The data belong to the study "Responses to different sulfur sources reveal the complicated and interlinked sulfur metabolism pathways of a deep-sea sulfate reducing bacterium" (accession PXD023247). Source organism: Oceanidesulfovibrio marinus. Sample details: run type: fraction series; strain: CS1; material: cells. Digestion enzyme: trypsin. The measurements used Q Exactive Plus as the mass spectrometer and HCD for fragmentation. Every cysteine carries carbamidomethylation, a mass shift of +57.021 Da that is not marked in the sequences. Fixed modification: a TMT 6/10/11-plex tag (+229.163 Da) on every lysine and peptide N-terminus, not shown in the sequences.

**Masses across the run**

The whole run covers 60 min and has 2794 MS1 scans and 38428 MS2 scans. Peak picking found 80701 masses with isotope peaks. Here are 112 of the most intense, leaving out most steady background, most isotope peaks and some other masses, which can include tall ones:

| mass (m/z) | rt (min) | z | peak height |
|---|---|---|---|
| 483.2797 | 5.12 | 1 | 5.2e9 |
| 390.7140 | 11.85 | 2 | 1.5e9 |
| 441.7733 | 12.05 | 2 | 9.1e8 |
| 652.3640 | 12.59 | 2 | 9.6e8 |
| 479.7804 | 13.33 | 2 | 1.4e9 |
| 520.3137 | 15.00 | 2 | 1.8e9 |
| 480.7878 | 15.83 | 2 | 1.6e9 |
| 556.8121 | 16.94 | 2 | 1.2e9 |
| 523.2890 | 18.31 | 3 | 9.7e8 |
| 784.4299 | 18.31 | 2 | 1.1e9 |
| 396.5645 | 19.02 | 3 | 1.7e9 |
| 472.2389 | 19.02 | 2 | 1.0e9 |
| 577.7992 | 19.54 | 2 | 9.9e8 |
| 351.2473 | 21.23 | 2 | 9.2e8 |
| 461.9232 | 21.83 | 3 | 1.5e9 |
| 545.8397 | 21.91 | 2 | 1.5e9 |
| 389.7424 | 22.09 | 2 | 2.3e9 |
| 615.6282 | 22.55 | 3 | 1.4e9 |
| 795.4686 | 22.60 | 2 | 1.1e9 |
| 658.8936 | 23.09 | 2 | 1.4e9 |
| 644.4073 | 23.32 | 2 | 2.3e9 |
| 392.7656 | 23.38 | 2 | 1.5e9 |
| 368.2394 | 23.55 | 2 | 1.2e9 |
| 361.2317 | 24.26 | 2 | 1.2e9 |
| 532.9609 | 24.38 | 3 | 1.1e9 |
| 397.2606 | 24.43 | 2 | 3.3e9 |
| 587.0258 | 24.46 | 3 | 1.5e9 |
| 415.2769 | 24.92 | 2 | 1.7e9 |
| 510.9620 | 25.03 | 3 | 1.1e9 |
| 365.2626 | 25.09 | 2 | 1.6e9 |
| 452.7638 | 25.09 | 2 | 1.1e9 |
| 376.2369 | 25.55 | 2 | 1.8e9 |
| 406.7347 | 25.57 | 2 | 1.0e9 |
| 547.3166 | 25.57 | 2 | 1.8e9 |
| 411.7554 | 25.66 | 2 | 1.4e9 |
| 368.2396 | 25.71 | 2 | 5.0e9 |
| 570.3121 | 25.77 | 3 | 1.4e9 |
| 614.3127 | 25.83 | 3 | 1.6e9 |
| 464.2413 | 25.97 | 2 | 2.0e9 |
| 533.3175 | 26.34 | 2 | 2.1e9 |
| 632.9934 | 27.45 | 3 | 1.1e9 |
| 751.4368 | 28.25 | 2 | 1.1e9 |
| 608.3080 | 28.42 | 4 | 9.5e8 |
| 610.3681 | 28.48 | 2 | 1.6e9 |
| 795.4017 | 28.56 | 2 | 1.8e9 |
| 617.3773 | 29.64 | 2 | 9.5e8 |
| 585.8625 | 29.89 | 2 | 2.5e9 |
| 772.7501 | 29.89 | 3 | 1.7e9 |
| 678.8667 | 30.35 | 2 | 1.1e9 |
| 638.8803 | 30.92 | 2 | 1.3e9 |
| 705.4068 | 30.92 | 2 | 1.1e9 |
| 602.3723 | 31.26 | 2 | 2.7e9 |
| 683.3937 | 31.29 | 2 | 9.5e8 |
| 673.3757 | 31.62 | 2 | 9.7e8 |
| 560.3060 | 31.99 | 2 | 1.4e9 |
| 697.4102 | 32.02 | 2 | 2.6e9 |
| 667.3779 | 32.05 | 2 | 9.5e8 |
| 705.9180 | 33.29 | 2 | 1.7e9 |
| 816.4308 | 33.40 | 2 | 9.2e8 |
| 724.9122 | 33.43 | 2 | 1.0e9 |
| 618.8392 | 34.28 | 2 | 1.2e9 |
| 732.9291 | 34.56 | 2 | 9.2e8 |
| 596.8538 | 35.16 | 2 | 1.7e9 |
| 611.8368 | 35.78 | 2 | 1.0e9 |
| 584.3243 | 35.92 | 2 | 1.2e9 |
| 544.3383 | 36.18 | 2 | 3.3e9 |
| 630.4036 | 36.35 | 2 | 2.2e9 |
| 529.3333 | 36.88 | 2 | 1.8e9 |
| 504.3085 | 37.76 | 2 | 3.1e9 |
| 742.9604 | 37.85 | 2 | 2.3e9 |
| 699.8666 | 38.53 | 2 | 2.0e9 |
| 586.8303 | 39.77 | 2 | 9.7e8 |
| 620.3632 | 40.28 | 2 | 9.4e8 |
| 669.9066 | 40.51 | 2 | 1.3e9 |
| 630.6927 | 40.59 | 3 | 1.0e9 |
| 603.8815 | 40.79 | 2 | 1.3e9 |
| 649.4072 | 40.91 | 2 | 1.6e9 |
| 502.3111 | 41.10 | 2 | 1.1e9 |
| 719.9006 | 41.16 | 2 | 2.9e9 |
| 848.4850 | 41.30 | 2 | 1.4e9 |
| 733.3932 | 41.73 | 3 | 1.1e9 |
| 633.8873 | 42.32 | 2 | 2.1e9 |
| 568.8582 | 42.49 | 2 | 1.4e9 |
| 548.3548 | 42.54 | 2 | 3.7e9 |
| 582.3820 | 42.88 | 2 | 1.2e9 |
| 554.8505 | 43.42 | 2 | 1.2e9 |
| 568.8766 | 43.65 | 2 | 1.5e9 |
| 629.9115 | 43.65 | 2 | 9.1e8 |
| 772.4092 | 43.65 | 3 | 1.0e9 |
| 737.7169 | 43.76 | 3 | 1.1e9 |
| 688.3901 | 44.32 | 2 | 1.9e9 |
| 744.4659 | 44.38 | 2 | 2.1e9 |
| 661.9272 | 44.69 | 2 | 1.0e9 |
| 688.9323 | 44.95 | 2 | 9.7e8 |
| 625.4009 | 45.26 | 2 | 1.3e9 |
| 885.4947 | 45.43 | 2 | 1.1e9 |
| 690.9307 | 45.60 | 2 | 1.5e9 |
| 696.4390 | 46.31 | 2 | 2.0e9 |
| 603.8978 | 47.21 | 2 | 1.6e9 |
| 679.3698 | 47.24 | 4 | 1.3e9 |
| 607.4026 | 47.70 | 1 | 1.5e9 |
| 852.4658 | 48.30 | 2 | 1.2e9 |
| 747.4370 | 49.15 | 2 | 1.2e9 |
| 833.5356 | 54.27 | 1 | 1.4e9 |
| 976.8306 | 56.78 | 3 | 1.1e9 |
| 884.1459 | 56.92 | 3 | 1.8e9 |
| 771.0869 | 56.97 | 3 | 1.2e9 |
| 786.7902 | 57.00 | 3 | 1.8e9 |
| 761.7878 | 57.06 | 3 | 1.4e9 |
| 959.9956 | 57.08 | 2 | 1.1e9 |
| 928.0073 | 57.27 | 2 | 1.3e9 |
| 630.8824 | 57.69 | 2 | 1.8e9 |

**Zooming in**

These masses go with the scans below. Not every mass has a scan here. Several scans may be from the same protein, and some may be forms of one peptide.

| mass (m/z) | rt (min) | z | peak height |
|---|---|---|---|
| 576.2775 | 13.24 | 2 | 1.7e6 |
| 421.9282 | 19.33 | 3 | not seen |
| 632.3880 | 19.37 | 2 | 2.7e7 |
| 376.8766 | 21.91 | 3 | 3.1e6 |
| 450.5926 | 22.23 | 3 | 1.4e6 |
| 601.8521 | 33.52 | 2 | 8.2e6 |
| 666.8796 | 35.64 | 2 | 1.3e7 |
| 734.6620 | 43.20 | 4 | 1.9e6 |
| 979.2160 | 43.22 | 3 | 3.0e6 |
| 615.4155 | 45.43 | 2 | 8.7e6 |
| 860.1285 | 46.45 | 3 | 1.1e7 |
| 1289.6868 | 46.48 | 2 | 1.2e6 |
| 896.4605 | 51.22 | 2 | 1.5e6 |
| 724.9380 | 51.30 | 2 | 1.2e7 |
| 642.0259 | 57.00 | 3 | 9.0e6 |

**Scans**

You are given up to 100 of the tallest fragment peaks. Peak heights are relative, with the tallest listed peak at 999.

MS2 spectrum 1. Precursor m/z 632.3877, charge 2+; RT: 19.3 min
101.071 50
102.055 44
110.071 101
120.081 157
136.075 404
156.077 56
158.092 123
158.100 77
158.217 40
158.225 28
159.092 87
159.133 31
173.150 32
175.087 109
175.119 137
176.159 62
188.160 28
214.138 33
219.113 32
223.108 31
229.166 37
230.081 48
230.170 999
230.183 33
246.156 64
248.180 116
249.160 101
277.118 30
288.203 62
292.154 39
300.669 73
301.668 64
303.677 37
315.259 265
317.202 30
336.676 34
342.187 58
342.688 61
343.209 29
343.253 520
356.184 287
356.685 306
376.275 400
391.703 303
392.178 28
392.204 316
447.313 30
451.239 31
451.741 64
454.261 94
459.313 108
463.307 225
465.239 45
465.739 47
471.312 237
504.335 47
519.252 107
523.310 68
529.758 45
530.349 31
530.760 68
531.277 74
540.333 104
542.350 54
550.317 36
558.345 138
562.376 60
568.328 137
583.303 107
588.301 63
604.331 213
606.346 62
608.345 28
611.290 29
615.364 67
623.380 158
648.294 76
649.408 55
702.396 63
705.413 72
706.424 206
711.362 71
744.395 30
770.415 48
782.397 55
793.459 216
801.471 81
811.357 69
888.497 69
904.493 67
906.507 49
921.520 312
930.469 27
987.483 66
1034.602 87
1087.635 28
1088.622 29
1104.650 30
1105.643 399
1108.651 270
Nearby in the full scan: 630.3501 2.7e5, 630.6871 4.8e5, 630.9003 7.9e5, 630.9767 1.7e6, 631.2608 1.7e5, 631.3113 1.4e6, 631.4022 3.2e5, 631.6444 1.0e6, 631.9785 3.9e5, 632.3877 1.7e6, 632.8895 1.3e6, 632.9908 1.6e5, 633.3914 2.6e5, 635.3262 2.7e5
Candidate: IQSGSVSK [very strong, 99%]
Source protein: Pyridine nucleotide-disulfide oxidoreductase (E8L03_12370, A0ABX6NGD9)
Fragment annotation:
* 230.170 = tag ion
* 343.253 = b1
* 376.275 = y1
* 921.520 = y7
* 315.259 = a1
* 471.312 = b2
* 463.307 = y2
* 793.459 = y6
* 706.424 = y5
* 623.380 = precursor-H2O 2+
* 558.345 = b3
* 540.333 = b3-H2O
* 801.471 = b6
* 888.497 = b7
* 904.493 = y7-NH3
* 615.364 = b4
* 702.396 = b5
* 562.376 = y3
* 649.408 = y4
* 101.071 = Q immonium
* 530.349 = a3

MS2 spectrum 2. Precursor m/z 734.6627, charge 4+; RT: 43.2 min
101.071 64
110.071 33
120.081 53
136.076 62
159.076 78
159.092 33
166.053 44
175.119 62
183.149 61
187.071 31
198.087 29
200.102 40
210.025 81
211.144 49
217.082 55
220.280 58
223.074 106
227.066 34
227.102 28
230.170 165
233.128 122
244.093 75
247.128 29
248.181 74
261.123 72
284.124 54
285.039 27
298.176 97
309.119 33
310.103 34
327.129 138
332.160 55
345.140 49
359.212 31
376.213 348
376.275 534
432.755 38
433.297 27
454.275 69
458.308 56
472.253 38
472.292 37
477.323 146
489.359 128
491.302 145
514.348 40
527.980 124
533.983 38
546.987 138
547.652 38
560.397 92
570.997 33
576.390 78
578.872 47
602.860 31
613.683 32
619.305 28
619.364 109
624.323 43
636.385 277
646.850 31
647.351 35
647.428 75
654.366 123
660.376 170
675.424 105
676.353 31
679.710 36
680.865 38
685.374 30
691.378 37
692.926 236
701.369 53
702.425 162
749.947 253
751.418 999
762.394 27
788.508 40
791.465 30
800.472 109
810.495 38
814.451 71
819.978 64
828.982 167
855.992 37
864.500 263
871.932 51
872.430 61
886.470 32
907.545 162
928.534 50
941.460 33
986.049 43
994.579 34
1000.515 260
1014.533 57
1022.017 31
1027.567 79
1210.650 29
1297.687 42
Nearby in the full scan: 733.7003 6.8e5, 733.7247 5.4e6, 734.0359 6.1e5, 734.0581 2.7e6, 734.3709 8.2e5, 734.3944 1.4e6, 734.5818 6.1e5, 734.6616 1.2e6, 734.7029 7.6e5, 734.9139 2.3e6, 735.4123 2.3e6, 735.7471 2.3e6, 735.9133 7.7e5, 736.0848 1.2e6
Candidate: KEVLVEDLNTGAQDTLPYDK [very strong, 99%]
Source protein: Pyridine nucleotide-disulfide oxidoreductase (E8L03_12370, A0ABX6NGD9)
Fragment annotation:
* 751.418 = y4
* 376.275 = y1
* 376.213 = y4 2+
* 636.385 = b7 2+
* 864.500 = y5
* 749.947 = b9 2+
* 692.926 = b8 2+
* 828.982 = b11 2+
* 230.170 = tag ion
* 491.302 = y2
* 327.129 = int(QDT-H2O)
* 654.366 = y3
* 233.128 = int(PY-CO)
* 800.472 = b10 2+
* 1027.567 = b15-H2O 2+
* 159.076 = int(TG)
* 244.093 = int(QD)
* 261.123 = int(PY)
* 101.071 = Q immonium
* 819.978 = b11-H2O 2+
* 136.076 = Y immonium
* 183.149 = int(LP-CO)
* 217.082 = int(DT)
* 928.534 = b13 2+
* 211.144 = int(LP)
* 345.140 = int(QDT)
* 578.872 = b6 2+
* 986.049 = b14 2+
* 514.348 = b5 2+
* 200.102 = int(AQ)
* 432.755 = y5 2+
* 855.992 = b12-NH3 2+
* 791.465 = b10-H2O 2+
Probably co-isolated: VEDQIGEPLSPYAVTK [z=3] - y2 477.323, y3 576.390, y4 647.428, b4 701.369, y5 810.495, b5 814.451, y6 907.545, y7 994.579, b7 1000.515, b9 1210.650, b10 1297.687

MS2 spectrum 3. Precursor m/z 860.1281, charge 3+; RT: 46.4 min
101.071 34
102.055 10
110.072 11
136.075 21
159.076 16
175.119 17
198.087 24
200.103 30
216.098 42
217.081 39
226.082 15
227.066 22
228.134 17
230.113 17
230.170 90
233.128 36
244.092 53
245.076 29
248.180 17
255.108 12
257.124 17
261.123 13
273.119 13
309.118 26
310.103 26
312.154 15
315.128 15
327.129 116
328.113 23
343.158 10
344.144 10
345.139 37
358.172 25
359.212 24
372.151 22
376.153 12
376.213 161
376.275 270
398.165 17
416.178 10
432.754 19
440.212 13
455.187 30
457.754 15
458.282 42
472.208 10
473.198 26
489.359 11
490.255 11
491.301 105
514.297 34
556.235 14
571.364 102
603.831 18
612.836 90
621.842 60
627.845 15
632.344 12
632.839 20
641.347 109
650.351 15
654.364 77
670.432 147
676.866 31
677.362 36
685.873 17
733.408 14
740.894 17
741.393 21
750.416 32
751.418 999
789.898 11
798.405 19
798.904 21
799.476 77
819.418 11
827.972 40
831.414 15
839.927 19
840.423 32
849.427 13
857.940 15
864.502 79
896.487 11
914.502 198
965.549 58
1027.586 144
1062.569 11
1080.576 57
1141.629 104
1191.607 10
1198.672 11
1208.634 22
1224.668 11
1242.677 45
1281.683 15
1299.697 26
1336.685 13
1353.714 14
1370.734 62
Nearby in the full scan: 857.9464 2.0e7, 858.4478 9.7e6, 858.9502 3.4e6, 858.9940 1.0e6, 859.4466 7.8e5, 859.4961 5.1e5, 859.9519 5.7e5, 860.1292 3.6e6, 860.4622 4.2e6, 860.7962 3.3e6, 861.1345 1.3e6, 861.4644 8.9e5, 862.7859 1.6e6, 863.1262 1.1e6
Compared with scan 2, this peptide measures about 357.26 Da lighter. Recurring here: that scan's y1, y2, y3, y4, y4 2+, y5 and y5 2+.
Candidate: EVLVEDLNTGAQDTLPYDK [very strong, 99%]
Source protein: Pyridine nucleotide-disulfide oxidoreductase (E8L03_12370, A0ABX6NGD9)
Fragment annotation:
* 751.418 = y4
* 376.275 = y1
* 914.502 = b6
* 376.213 = y4 2+
* 670.432 = b4
* 1027.586 = b7
* 327.129 = int(QDT-H2O)
* 491.301 = y2
* 1141.629 = b8
* 571.364 = b3
* 230.170 = tag ion
* 864.502 = y5
* 799.476 = b5
* 654.364 = y3
* 1370.734 = b11
* 965.549 = y6
* 1080.576 = y7
* 244.092 = int(QD)
* 1242.677 = b9
* 458.282 = b2
* 216.098 = int(NT)
* 217.081 = int(DT)
* 345.139 = int(QDT)
* 233.128 = int(PY-CO)
* 101.071 = Q immonium
* 200.103 = int(AQ)
* 245.076 = int(ED)
* 1299.697 = b10
* 358.172 = int(TGAQ)
* 359.212 = b1
* 198.087 = int(NT-H2O)
* 1208.634 = y8
* 227.066 = int(ED-H2O)
* 372.151 = int(GAQD)
* 136.075 = Y immonium
* 432.754 = y5 2+
* 257.124 = int(GAQ)
* 228.134 = int(LN)
* 230.113 = int(TGA)
* 159.076 = int(TG)
* 1281.683 = b10-H2O
* 315.128 = int(AQD)
* 733.408 = y4-H2O
* 1353.714 = b11-NH3
* 261.123 = int(PY)
* 1336.685 = y10
* 273.119 = int(NTG)
* 255.108 = int(NTG-H2O)
* 1062.569 = y7-H2O
* 896.487 = b6-H2O
* 1224.668 = b9-H2O
* 1191.607 = y8-NH3
* 343.158 = int(DLN)
* 102.055 = E immonium
* 344.144 = int(VED)
* 416.178 = int(AQDT)

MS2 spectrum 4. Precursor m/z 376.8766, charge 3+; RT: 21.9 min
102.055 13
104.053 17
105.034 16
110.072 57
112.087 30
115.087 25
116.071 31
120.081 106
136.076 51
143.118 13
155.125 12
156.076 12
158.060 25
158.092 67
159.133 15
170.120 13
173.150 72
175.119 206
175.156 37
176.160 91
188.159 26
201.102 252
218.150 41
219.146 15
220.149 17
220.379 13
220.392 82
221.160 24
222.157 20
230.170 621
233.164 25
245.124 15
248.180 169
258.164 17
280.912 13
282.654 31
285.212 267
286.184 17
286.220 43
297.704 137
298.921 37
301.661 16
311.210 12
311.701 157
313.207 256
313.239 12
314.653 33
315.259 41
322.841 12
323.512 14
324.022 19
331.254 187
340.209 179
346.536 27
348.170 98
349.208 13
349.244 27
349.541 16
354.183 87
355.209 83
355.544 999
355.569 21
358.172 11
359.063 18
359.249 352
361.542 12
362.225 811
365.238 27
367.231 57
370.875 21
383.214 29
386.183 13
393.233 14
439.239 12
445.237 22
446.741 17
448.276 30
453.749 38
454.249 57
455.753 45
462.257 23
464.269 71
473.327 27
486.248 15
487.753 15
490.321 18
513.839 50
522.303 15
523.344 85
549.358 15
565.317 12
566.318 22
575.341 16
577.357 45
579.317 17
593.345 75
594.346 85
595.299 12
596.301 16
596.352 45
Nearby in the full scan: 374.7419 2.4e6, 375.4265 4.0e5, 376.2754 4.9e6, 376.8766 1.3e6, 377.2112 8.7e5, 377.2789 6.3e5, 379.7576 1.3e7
Candidate: no confident match

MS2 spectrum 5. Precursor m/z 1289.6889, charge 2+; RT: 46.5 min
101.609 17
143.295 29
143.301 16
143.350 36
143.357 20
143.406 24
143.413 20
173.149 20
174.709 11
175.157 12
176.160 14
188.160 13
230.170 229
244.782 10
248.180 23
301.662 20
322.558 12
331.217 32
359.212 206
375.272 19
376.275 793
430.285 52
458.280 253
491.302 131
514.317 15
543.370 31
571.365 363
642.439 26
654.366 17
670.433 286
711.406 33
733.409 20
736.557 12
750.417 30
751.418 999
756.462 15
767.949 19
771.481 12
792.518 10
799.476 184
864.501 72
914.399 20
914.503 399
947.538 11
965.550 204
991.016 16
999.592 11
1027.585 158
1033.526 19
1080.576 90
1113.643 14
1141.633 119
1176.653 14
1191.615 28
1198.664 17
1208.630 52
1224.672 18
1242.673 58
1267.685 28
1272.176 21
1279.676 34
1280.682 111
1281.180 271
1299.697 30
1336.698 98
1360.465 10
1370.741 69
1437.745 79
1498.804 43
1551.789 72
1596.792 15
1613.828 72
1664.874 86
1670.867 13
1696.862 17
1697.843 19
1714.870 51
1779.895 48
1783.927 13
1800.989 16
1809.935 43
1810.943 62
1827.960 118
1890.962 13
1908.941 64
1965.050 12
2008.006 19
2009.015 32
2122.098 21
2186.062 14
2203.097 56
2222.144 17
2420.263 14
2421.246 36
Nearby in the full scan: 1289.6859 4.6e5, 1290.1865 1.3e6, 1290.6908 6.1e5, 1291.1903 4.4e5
The same neutral mass as scan 3, at another charge and at about the same time. Shared peaks include scan 3's y2, y3, y4, y5, y6, y7, y8 and y10.
Candidate: EVLVEDLNTGAQDTLPYDK [very strong, 99%]
Source protein: Pyridine nucleotide-disulfide oxidoreductase (E8L03_12370, A0ABX6NGD9)
Fragment annotation:
* 751.418 = y4
* 376.275 = y1
* 914.503 = b6
* 571.365 = b3
* 670.433 = b4
* 1281.180 = precursor-NH3 2+
* 458.280 = b2
* 230.170 = tag ion
* 359.212 = b1
* 965.550 = y6
* 799.476 = b5
* 1027.585 = b7
* 491.302 = y2
* 1141.633 = b8
* 1827.960 = b15
* 1280.682 = precursor-H2O 2+
* 1336.698 = y10
* 1080.576 = y7
* 1664.874 = y13
* 1437.745 = y11
* 864.501 = y5
* 1613.828 = b13
* 1551.789 = y12
* 1370.741 = b11
* 1908.941 = y15
* 1810.943 = b15-NH3
* 1242.673 = b9
* 2203.097 = b18
* 1208.630 = y8
* 430.285 = a2
* 1714.870 = b14
* 1779.895 = y14
* 1498.804 = b12
* 1809.935 = b15-H2O
* 1279.676 = y9
* 331.217 = a1
* 2009.015 = y16 13C
* 543.370 = a3
* 1299.697 = b10
* 1191.615 = y8-NH3
* 642.439 = a4
* 733.409 = y4-H2O
* 1697.843 = b14-NH3
* 2008.006 = y16
* 1224.672 = b9-H2O
* 654.366 = y3
* 1696.862 = b14-H2O
* 1596.792 = b13-NH3
* 2186.062 = b18-NH3
* 771.481 = a5
* 999.592 = a7
* 947.538 = y6-H2O

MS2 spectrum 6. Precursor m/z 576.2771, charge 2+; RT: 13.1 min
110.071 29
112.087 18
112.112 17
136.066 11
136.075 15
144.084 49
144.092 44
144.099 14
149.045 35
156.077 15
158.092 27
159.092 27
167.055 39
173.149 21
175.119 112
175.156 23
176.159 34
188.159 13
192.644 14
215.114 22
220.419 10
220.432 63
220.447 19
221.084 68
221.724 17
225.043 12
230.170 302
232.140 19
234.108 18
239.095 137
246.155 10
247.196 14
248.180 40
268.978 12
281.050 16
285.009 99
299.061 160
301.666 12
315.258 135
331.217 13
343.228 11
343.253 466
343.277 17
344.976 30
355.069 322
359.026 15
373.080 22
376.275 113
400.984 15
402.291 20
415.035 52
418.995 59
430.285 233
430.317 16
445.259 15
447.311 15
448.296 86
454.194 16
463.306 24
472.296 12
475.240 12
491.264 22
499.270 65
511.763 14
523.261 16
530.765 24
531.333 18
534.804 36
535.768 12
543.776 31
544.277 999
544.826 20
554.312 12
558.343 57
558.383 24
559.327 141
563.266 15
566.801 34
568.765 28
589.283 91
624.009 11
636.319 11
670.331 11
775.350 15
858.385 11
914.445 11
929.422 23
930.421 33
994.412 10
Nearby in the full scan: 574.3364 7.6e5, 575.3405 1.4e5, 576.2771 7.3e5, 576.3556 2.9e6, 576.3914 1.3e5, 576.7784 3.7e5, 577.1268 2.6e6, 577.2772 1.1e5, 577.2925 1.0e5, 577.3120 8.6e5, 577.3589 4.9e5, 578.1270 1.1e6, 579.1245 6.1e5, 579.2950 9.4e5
Candidate: M(+15.99)ADNGWGR [moderate, 75%]
Source protein: SDR family oxidoreductase (E8L03_11210, A0ABX6NHD7), if the peptide is right
Fragment annotation:
* 544.277 = precursor-CH4SO 2+
* 230.170 = tag ion
* 175.119 = y1
* 589.283 = y5
* 499.270 = b3-CH4SO
* 158.092 = y1-NH3
* 159.092 = W immonium
* 215.114 = y2-NH3
* 232.140 = y2
* 112.087 = R-NH3 immonium
* 775.350 = y7
* 563.266 = b3
* 475.240 = y4
* 670.331 = b5-CH4SO

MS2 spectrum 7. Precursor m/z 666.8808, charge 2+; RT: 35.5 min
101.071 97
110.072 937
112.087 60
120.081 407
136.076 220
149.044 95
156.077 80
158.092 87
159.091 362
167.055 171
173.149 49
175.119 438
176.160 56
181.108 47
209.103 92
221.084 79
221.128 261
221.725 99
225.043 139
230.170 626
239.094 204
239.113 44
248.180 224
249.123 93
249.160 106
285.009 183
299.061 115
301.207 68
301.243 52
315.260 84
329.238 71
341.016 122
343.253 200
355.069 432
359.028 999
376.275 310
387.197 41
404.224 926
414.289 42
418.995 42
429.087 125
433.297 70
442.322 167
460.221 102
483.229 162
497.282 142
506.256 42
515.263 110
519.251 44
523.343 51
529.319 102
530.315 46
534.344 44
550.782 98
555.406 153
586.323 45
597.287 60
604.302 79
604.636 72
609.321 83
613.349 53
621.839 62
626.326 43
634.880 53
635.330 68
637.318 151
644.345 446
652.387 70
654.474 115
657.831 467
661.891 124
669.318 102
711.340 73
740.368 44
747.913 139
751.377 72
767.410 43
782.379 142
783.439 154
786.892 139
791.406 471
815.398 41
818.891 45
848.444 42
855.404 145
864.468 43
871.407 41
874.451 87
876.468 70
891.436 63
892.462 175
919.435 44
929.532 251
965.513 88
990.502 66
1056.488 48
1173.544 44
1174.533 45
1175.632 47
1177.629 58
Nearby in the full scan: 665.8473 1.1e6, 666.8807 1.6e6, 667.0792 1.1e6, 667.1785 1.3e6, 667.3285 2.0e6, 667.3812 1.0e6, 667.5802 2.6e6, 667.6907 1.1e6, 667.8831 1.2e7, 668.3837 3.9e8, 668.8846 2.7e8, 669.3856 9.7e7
Candidate: LVLVCN(+0.98)TGAR [very strong, 99%]
Source protein: Pyridine nucleotide-disulfide oxidoreductase (E8L03_12370, A0ABX6NGD9)
Fragment annotation:
* 404.224 = y4
* 230.170 = tag ion
* 175.119 = y1
* 929.532 = b6
* 343.253 = b1
* 442.322 = b2
* 555.406 = b3
* 654.474 = b4
* 158.092 = y1-NH3
* 315.260 = a1
* 990.502 = y9
* 891.436 = y8
* 112.087 = R-NH3 immonium
* 519.251 = y5
* 387.197 = y4-NH3

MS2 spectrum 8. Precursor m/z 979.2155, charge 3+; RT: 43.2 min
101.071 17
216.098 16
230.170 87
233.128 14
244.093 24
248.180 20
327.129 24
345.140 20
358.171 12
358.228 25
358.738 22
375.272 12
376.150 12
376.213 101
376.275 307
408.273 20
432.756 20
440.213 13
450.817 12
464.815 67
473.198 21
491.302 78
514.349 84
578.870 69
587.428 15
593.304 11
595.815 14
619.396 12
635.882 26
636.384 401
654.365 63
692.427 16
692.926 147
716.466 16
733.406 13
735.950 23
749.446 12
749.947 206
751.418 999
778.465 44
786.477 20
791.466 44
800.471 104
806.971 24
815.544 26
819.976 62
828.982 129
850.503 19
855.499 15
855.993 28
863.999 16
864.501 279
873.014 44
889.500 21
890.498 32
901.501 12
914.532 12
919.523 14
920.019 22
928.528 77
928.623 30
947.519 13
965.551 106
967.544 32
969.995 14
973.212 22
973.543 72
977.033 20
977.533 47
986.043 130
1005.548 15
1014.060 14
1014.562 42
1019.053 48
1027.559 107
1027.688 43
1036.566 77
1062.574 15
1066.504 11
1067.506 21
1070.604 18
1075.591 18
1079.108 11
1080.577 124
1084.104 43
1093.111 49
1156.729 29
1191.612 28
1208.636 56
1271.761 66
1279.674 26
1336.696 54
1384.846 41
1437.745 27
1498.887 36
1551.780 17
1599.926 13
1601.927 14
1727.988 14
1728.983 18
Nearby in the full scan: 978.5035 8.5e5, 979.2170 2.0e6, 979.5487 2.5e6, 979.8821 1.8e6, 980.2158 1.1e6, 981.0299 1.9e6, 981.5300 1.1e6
The same neutral mass as scan 2, in a different charge state and at about the same time. The peaks in common include scan 2's b14 2+, y1, y2, y3, y4, y4 2+, y5 and y5 2+.
Candidate: KEVLVEDLNTGAQDTLPYDK [very strong, 99%]
Source protein: Pyridine nucleotide-disulfide oxidoreductase (E8L03_12370, A0ABX6NGD9)
Fragment annotation:
* 751.418 = y4
* 636.384 = b7 2+
* 376.275 = y1
* 864.501 = y5
* 749.947 = b9 2+
* 692.926 = b8 2+
* 986.043 = b14 2+
* 828.982 = b11 2+
* 1080.577 = y7
* 1027.559 = b15-H2O 2+
* 965.551 = y6
* 800.471 = b10 2+
* 376.213 = y4 2+
* 230.170 = tag ion
* 514.349 = b5 2+
* 491.302 = y2
* 928.528 = b13 2+
* 1036.566 = b15 2+
* 973.543 = precursor-NH3 3+
* 578.870 = b6 2+
* 464.815 = b4 2+
* 1271.761 = b7
* 654.365 = y3
* 819.976 = b11-H2O 2+
* 1208.636 = y8
* 1336.696 = y10
* 1093.111 = b16 2+
* 977.533 = b14-NH3 2+
* 791.466 = b10-H2O 2+
* 1027.688 = b5
* 1084.104 = b16-H2O 2+
* 1384.846 = b8
* 1498.887 = b9
* 928.623 = b4
* 1156.729 = b6
* 1191.612 = y8-NH3
* 855.993 = b12-NH3 2+
* 1437.745 = y11
* 1279.674 = y9
* 815.544 = b3
* 244.093 = int(QD)
* 327.129 = int(QDT-H2O)
* 920.019 = b13-NH3 2+
* 973.212 = precursor-H2O 3+
* 358.738 = b2 2+
* 345.140 = int(QDT)
* 432.756 = y5 2+
* 408.273 = b3 2+
* 977.033 = b14-H2O 2+
* 1728.983 = b12 13C
* 101.071 = Q immonium
* 1551.780 = y12
* 716.466 = b2
* 216.098 = int(NT)
* 855.499 = b12-H2O 2+
* 587.428 = b1
* 1062.574 = y7-H2O
* 1727.988 = b12
* 595.815 = y8-H2O 2+
* 919.523 = b13-H2O 2+
* 733.406 = y4-H2O
* 1599.926 = b10
* 376.150 = int(PYD)
* 358.171 = int(TGAQ)

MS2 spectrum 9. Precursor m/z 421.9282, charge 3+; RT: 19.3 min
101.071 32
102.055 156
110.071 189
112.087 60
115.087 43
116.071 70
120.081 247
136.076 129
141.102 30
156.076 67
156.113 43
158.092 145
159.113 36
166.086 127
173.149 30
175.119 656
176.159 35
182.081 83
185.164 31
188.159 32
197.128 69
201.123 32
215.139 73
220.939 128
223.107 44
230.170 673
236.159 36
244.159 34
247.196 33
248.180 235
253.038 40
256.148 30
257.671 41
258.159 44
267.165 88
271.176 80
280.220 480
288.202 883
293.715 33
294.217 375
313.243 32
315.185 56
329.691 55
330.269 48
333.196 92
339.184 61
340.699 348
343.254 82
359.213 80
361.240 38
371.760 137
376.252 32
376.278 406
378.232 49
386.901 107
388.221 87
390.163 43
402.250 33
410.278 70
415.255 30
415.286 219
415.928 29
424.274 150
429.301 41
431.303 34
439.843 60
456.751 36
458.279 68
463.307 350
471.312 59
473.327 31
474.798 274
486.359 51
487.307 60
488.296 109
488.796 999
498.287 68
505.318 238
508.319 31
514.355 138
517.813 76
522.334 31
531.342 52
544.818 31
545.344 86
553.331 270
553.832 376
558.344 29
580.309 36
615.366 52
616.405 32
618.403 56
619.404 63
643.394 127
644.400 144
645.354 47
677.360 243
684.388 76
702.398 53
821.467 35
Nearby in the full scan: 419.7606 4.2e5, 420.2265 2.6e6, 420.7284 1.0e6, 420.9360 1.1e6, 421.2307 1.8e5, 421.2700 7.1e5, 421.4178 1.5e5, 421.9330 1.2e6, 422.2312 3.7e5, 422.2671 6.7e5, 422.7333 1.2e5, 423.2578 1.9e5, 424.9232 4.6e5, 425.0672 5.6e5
The same neutral mass as scan 1, at another charge and at about the same time. The peaks in common include scan 1's b1, b2, b3, b4, b5, y1 and y2.
Candidate: IQSGSVSK [strong, 90%]
Source protein: Pyridine nucleotide-disulfide oxidoreductase (E8L03_12370, A0ABX6NGD9)
Fragment annotation:
* 230.170 = tag ion
* 376.278 = y1
* 463.307 = y2
* 545.344 = y3-NH3
* 343.254 = b1
* 684.388 = b5-H2O
* 471.312 = b2
* 702.398 = b5
* 615.366 = b4
* 101.071 = Q immonium
* 558.344 = b3
* 415.928 = precursor-H2O 3+

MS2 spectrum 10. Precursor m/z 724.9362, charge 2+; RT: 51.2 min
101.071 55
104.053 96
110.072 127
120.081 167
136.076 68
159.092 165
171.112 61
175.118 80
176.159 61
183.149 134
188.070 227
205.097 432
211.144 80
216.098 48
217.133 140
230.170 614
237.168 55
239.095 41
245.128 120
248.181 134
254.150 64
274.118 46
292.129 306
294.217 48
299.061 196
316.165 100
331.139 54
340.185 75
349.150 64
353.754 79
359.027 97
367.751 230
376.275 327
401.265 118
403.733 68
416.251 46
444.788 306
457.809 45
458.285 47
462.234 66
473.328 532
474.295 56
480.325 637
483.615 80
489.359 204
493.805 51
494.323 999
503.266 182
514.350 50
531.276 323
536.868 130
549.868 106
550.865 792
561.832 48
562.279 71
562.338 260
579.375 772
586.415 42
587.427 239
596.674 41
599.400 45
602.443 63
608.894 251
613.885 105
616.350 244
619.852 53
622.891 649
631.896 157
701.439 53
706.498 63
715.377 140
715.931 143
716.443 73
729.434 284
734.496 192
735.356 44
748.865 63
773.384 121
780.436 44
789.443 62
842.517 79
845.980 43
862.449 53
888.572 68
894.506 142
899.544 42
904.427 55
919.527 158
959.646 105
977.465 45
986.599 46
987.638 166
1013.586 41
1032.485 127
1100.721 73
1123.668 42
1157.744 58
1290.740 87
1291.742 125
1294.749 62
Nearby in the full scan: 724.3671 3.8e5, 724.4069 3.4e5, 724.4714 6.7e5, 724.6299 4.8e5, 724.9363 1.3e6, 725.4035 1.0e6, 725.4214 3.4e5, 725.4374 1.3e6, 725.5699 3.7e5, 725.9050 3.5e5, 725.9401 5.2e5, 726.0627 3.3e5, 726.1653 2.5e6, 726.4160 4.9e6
Candidate: KFPGVLGSW [very strong, 99%]
Source protein: Pyridine nucleotide-disulfide oxidoreductase (E8L03_12370, A0ABX6NGD9)
Fragment annotation:
* 494.323 = b5 2+
* 550.865 = b6 2+
* 579.375 = b7 2+
* 622.891 = b8 2+
* 230.170 = tag ion
* 205.097 = y1
* 292.129 = y2
* 444.788 = b4 2+
* 587.427 = b1
* 734.496 = b2
* 120.081 = F immonium
* 987.638 = b5
* 159.092 = W immonium
* 715.931 = precursor-H2O 2+
* 715.377 = y7
* 613.885 = b8-H2O 2+
* 959.646 = a5
* 1100.721 = b6
* 888.572 = b4
* 462.234 = y4
* 349.150 = y3
* 254.150 = int(PGV)
* 706.498 = a2
* 1157.744 = b7
* 331.139 = y3-H2O
* 862.449 = y8
* 274.118 = y2-H2O

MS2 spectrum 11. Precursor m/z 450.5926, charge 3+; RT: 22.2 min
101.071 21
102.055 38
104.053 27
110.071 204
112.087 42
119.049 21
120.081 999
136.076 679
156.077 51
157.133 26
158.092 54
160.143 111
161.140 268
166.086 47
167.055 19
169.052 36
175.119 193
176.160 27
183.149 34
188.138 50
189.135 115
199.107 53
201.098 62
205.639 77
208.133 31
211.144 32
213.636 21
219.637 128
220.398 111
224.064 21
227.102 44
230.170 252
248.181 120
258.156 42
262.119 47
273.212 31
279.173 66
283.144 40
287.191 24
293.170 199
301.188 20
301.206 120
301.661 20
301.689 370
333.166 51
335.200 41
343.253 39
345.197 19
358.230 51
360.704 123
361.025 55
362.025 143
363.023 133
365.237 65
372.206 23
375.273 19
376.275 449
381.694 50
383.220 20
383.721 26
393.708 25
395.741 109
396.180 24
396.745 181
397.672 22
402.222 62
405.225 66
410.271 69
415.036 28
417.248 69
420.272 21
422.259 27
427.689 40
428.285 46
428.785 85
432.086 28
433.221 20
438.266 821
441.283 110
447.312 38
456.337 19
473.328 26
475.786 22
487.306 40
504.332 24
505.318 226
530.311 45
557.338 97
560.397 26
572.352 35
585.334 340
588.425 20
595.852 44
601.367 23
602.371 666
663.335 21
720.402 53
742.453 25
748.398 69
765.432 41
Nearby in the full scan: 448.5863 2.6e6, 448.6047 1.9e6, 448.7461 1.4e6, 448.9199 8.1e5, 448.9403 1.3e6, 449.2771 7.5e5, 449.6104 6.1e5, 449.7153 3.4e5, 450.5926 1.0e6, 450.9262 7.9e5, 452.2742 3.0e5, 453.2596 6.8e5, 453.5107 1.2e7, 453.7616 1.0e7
Candidate: AHFYPEK [very strong, 99%]
Source protein: Pyridine nucleotide-disulfide oxidoreductase (E8L03_12370, A0ABX6NGD9)
Fragment annotation:
* 120.081 = F immonium
* 438.266 = b2
* 136.076 = Y immonium
* 602.371 = y3
* 376.275 = y1
* 301.689 = y3 2+
* 585.334 = b3
* 230.170 = tag ion
* 505.318 = y2
* 110.071 = H immonium
* 293.170 = b3 2+
* 219.637 = b2 2+
* 301.206 = b1
* 557.338 = a3
* 748.398 = b4
* 410.271 = a2
* 720.402 = a4
* 199.107 = int(PE-CO)
* 227.102 = int(PE)
* 765.432 = y4
* 487.306 = y2-H2O
* 102.055 = E immonium
* 273.212 = a1
* 383.220 = y4 2+

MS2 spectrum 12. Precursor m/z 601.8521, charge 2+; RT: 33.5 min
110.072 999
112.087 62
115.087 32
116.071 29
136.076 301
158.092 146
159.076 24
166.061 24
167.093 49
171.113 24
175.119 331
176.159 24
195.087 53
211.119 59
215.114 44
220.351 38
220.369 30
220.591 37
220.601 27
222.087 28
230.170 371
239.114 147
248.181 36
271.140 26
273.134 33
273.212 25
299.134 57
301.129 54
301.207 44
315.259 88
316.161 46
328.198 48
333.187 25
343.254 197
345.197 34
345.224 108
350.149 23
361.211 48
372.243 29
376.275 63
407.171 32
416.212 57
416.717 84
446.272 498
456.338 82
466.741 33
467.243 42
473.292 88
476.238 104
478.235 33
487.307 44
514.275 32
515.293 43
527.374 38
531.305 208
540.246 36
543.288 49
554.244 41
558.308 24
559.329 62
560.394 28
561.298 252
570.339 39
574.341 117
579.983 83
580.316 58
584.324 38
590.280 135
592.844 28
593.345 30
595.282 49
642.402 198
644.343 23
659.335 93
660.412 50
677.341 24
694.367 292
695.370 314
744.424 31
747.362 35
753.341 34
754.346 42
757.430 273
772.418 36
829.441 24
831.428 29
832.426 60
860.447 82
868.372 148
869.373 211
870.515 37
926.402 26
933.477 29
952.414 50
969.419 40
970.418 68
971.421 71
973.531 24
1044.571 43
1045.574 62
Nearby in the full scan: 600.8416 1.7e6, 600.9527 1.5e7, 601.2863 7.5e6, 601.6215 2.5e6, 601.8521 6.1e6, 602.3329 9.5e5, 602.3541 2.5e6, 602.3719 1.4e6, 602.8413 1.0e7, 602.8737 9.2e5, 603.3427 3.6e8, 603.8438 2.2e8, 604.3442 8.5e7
Candidate: IIADN(+0.98)LTGR [very strong, 99%]
Source protein: Pyridine nucleotide-disulfide oxidoreductase (E8L03_12370, A0ABX6NGD9)
Fragment annotation:
* 446.272 = y4
* 230.170 = tag ion
* 175.119 = y1
* 757.430 = b5
* 561.298 = y5
* 642.402 = b4
* 343.254 = b1
* 158.092 = y1-NH3
* 315.259 = a1
* 456.338 = b2
* 860.447 = y8
* 112.087 = R-NH3 immonium
* 543.288 = y5-H2O
* 316.161 = y3-NH3
* 215.114 = y2-NH3
* 527.374 = b3
* 870.515 = b6
* 747.362 = y7
* 593.345 = precursor-H2O 2+ 13C
* 592.844 = precursor-H2O 2+
* 333.187 = y3

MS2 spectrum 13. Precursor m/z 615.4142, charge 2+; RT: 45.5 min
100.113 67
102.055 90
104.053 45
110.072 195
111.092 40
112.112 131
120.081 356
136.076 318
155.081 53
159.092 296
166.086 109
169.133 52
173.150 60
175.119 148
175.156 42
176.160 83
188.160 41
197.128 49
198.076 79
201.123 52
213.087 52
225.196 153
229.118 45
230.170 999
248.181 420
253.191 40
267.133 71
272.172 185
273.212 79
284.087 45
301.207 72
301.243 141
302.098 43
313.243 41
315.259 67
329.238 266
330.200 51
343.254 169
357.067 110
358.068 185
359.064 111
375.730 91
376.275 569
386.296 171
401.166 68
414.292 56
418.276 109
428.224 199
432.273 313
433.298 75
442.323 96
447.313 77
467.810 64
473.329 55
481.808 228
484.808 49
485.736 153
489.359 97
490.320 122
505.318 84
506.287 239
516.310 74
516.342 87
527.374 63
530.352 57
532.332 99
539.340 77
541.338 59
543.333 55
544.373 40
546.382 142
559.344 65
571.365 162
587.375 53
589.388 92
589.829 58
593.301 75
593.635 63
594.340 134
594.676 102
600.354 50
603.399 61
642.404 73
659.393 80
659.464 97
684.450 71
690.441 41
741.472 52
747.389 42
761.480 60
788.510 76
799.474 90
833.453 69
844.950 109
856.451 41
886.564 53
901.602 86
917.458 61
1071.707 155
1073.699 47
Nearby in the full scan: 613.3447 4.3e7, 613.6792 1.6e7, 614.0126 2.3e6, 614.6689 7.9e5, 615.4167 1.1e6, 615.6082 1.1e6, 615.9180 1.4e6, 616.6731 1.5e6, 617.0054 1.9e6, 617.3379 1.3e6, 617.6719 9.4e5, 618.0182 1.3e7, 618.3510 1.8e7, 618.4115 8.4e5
Candidate: VIELGLK [very strong, 99%]
Source protein: VWA domain-containing protein (E8L03_20660, A0ABX6NKI0)
Fragment annotation:
* 230.170 = tag ion
* 376.275 = y1
* 329.238 = b1
* 571.365 = b3
* 546.382 = y3
* 301.243 = a1
* 659.464 = y4
* 489.359 = y2
* 442.323 = b2
* 102.055 = E immonium
* 788.510 = y5
* 684.450 = b4
* 741.472 = b5

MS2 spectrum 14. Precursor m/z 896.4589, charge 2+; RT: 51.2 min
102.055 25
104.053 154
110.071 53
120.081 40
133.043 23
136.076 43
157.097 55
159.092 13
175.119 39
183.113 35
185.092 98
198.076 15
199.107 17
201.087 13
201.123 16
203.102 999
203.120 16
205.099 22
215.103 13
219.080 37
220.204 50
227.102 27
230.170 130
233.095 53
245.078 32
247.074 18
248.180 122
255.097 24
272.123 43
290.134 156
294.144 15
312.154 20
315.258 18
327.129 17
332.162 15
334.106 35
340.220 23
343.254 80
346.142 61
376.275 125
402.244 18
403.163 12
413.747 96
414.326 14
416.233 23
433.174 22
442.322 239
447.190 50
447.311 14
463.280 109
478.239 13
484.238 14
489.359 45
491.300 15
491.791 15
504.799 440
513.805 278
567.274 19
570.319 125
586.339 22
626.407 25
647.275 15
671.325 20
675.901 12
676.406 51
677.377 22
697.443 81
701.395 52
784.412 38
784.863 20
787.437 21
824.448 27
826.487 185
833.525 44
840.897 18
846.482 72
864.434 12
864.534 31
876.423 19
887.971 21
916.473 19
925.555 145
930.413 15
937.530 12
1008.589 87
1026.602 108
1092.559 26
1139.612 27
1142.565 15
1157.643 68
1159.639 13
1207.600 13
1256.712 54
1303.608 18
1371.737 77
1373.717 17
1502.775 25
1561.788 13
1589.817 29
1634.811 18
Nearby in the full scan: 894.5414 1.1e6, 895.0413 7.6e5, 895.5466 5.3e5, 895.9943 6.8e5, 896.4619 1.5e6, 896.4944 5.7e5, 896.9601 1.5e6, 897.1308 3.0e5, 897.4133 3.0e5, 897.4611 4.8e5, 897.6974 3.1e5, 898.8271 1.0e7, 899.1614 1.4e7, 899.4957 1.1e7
Candidate: LVPSAEVTMVDMSPS [very strong, 99%]
Source protein: Pyridine nucleotide-disulfide oxidoreductase (E8L03_12370, A0ABX6NGD9)
Fragment annotation:
* 203.102 = y2
* 442.322 = b2
* 826.487 = b6
* 290.134 = y3
* 104.053 = M immonium
* 925.555 = b7
* 230.170 = tag ion
* 1026.602 = b8
* 185.092 = y2-H2O
* 1008.589 = b8-H2O
* 697.443 = b5
* 343.254 = b1
* 1371.737 = b11
* 1157.643 = b9
* 346.142 = int(MVD)
* 1256.712 = b10
* 233.095 = int(TM)
* 447.190 = int(TMVD)
* 272.123 = y3-H2O
* 219.080 = int(MS)
* 334.106 = int(DMS)
* 183.113 = int(VT-H2O)
* 1589.817 = b13
* 626.407 = b4
* 1502.775 = b12
* 102.055 = E immonium
* 433.174 = int(VDMS)
* 205.099 = int(TM-CO)
* 315.258 = a1
* 247.074 = int(DM)
* 201.123 = int(VT)
* 332.162 = int(VTM)
* 484.238 = int(PSAEV)
* 414.326 = a2
* 215.103 = int(VD)
* 201.087 = int(AE)
* 403.163 = y4-H2O

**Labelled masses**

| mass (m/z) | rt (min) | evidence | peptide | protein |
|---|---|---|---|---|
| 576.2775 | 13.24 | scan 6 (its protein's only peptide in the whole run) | M(+15.99)ADNGWGR (uncertain) | SDR family oxidoreductase (A0ABX6NHD7), if the peptide is right (rests on one peptide) |
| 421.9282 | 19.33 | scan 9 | IQSGSVSK | Pyridine nucleotide-disulfide oxidoreductase (A0ABX6NGD9) |
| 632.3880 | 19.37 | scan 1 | IQSGSVSK | Pyridine nucleotide-disulfide oxidoreductase (A0ABX6NGD9) |
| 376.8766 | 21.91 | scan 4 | unknown | - |
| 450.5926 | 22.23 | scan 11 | AHFYPEK | Pyridine nucleotide-disulfide oxidoreductase (A0ABX6NGD9) |
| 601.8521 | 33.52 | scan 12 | IIADN(+0.98)LTGR | Pyridine nucleotide-disulfide oxidoreductase (A0ABX6NGD9) |
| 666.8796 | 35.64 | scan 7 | LVLVCN(+0.98)TGAR | Pyridine nucleotide-disulfide oxidoreductase (A0ABX6NGD9) |
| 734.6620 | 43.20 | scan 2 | KEVLVEDLNTGAQDTLPYDK | Pyridine nucleotide-disulfide oxidoreductase (A0ABX6NGD9) |
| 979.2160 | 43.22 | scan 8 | KEVLVEDLNTGAQDTLPYDK | Pyridine nucleotide-disulfide oxidoreductase (A0ABX6NGD9) |
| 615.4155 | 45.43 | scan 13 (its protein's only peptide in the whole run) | VIELGLK | VWA domain-containing protein (A0ABX6NKI0) (rests on one peptide) |
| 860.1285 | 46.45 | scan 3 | EVLVEDLNTGAQDTLPYDK | Pyridine nucleotide-disulfide oxidoreductase (A0ABX6NGD9) |
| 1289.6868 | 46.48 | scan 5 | EVLVEDLNTGAQDTLPYDK | Pyridine nucleotide-disulfide oxidoreductase (A0ABX6NGD9) |
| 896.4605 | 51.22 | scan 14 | LVPSAEVTMVDMSPS | Pyridine nucleotide-disulfide oxidoreductase (A0ABX6NGD9) |
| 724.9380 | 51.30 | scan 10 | KFPGVLGSW | Pyridine nucleotide-disulfide oxidoreductase (A0ABX6NGD9) |
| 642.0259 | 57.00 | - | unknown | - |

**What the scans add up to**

- Scans 1, 2, 3, 5, 7, 8, 9, 10, 11, 12 and 14: 8 peptides of Pyridine nucleotide-disulfide oxidoreductase (E8L03_12370, A0ABX6NGD9). These scans cover residues 24-38, 96-115, 153-160, 320-328, 331-339, 376-382 and 528-537 of its 570 residues.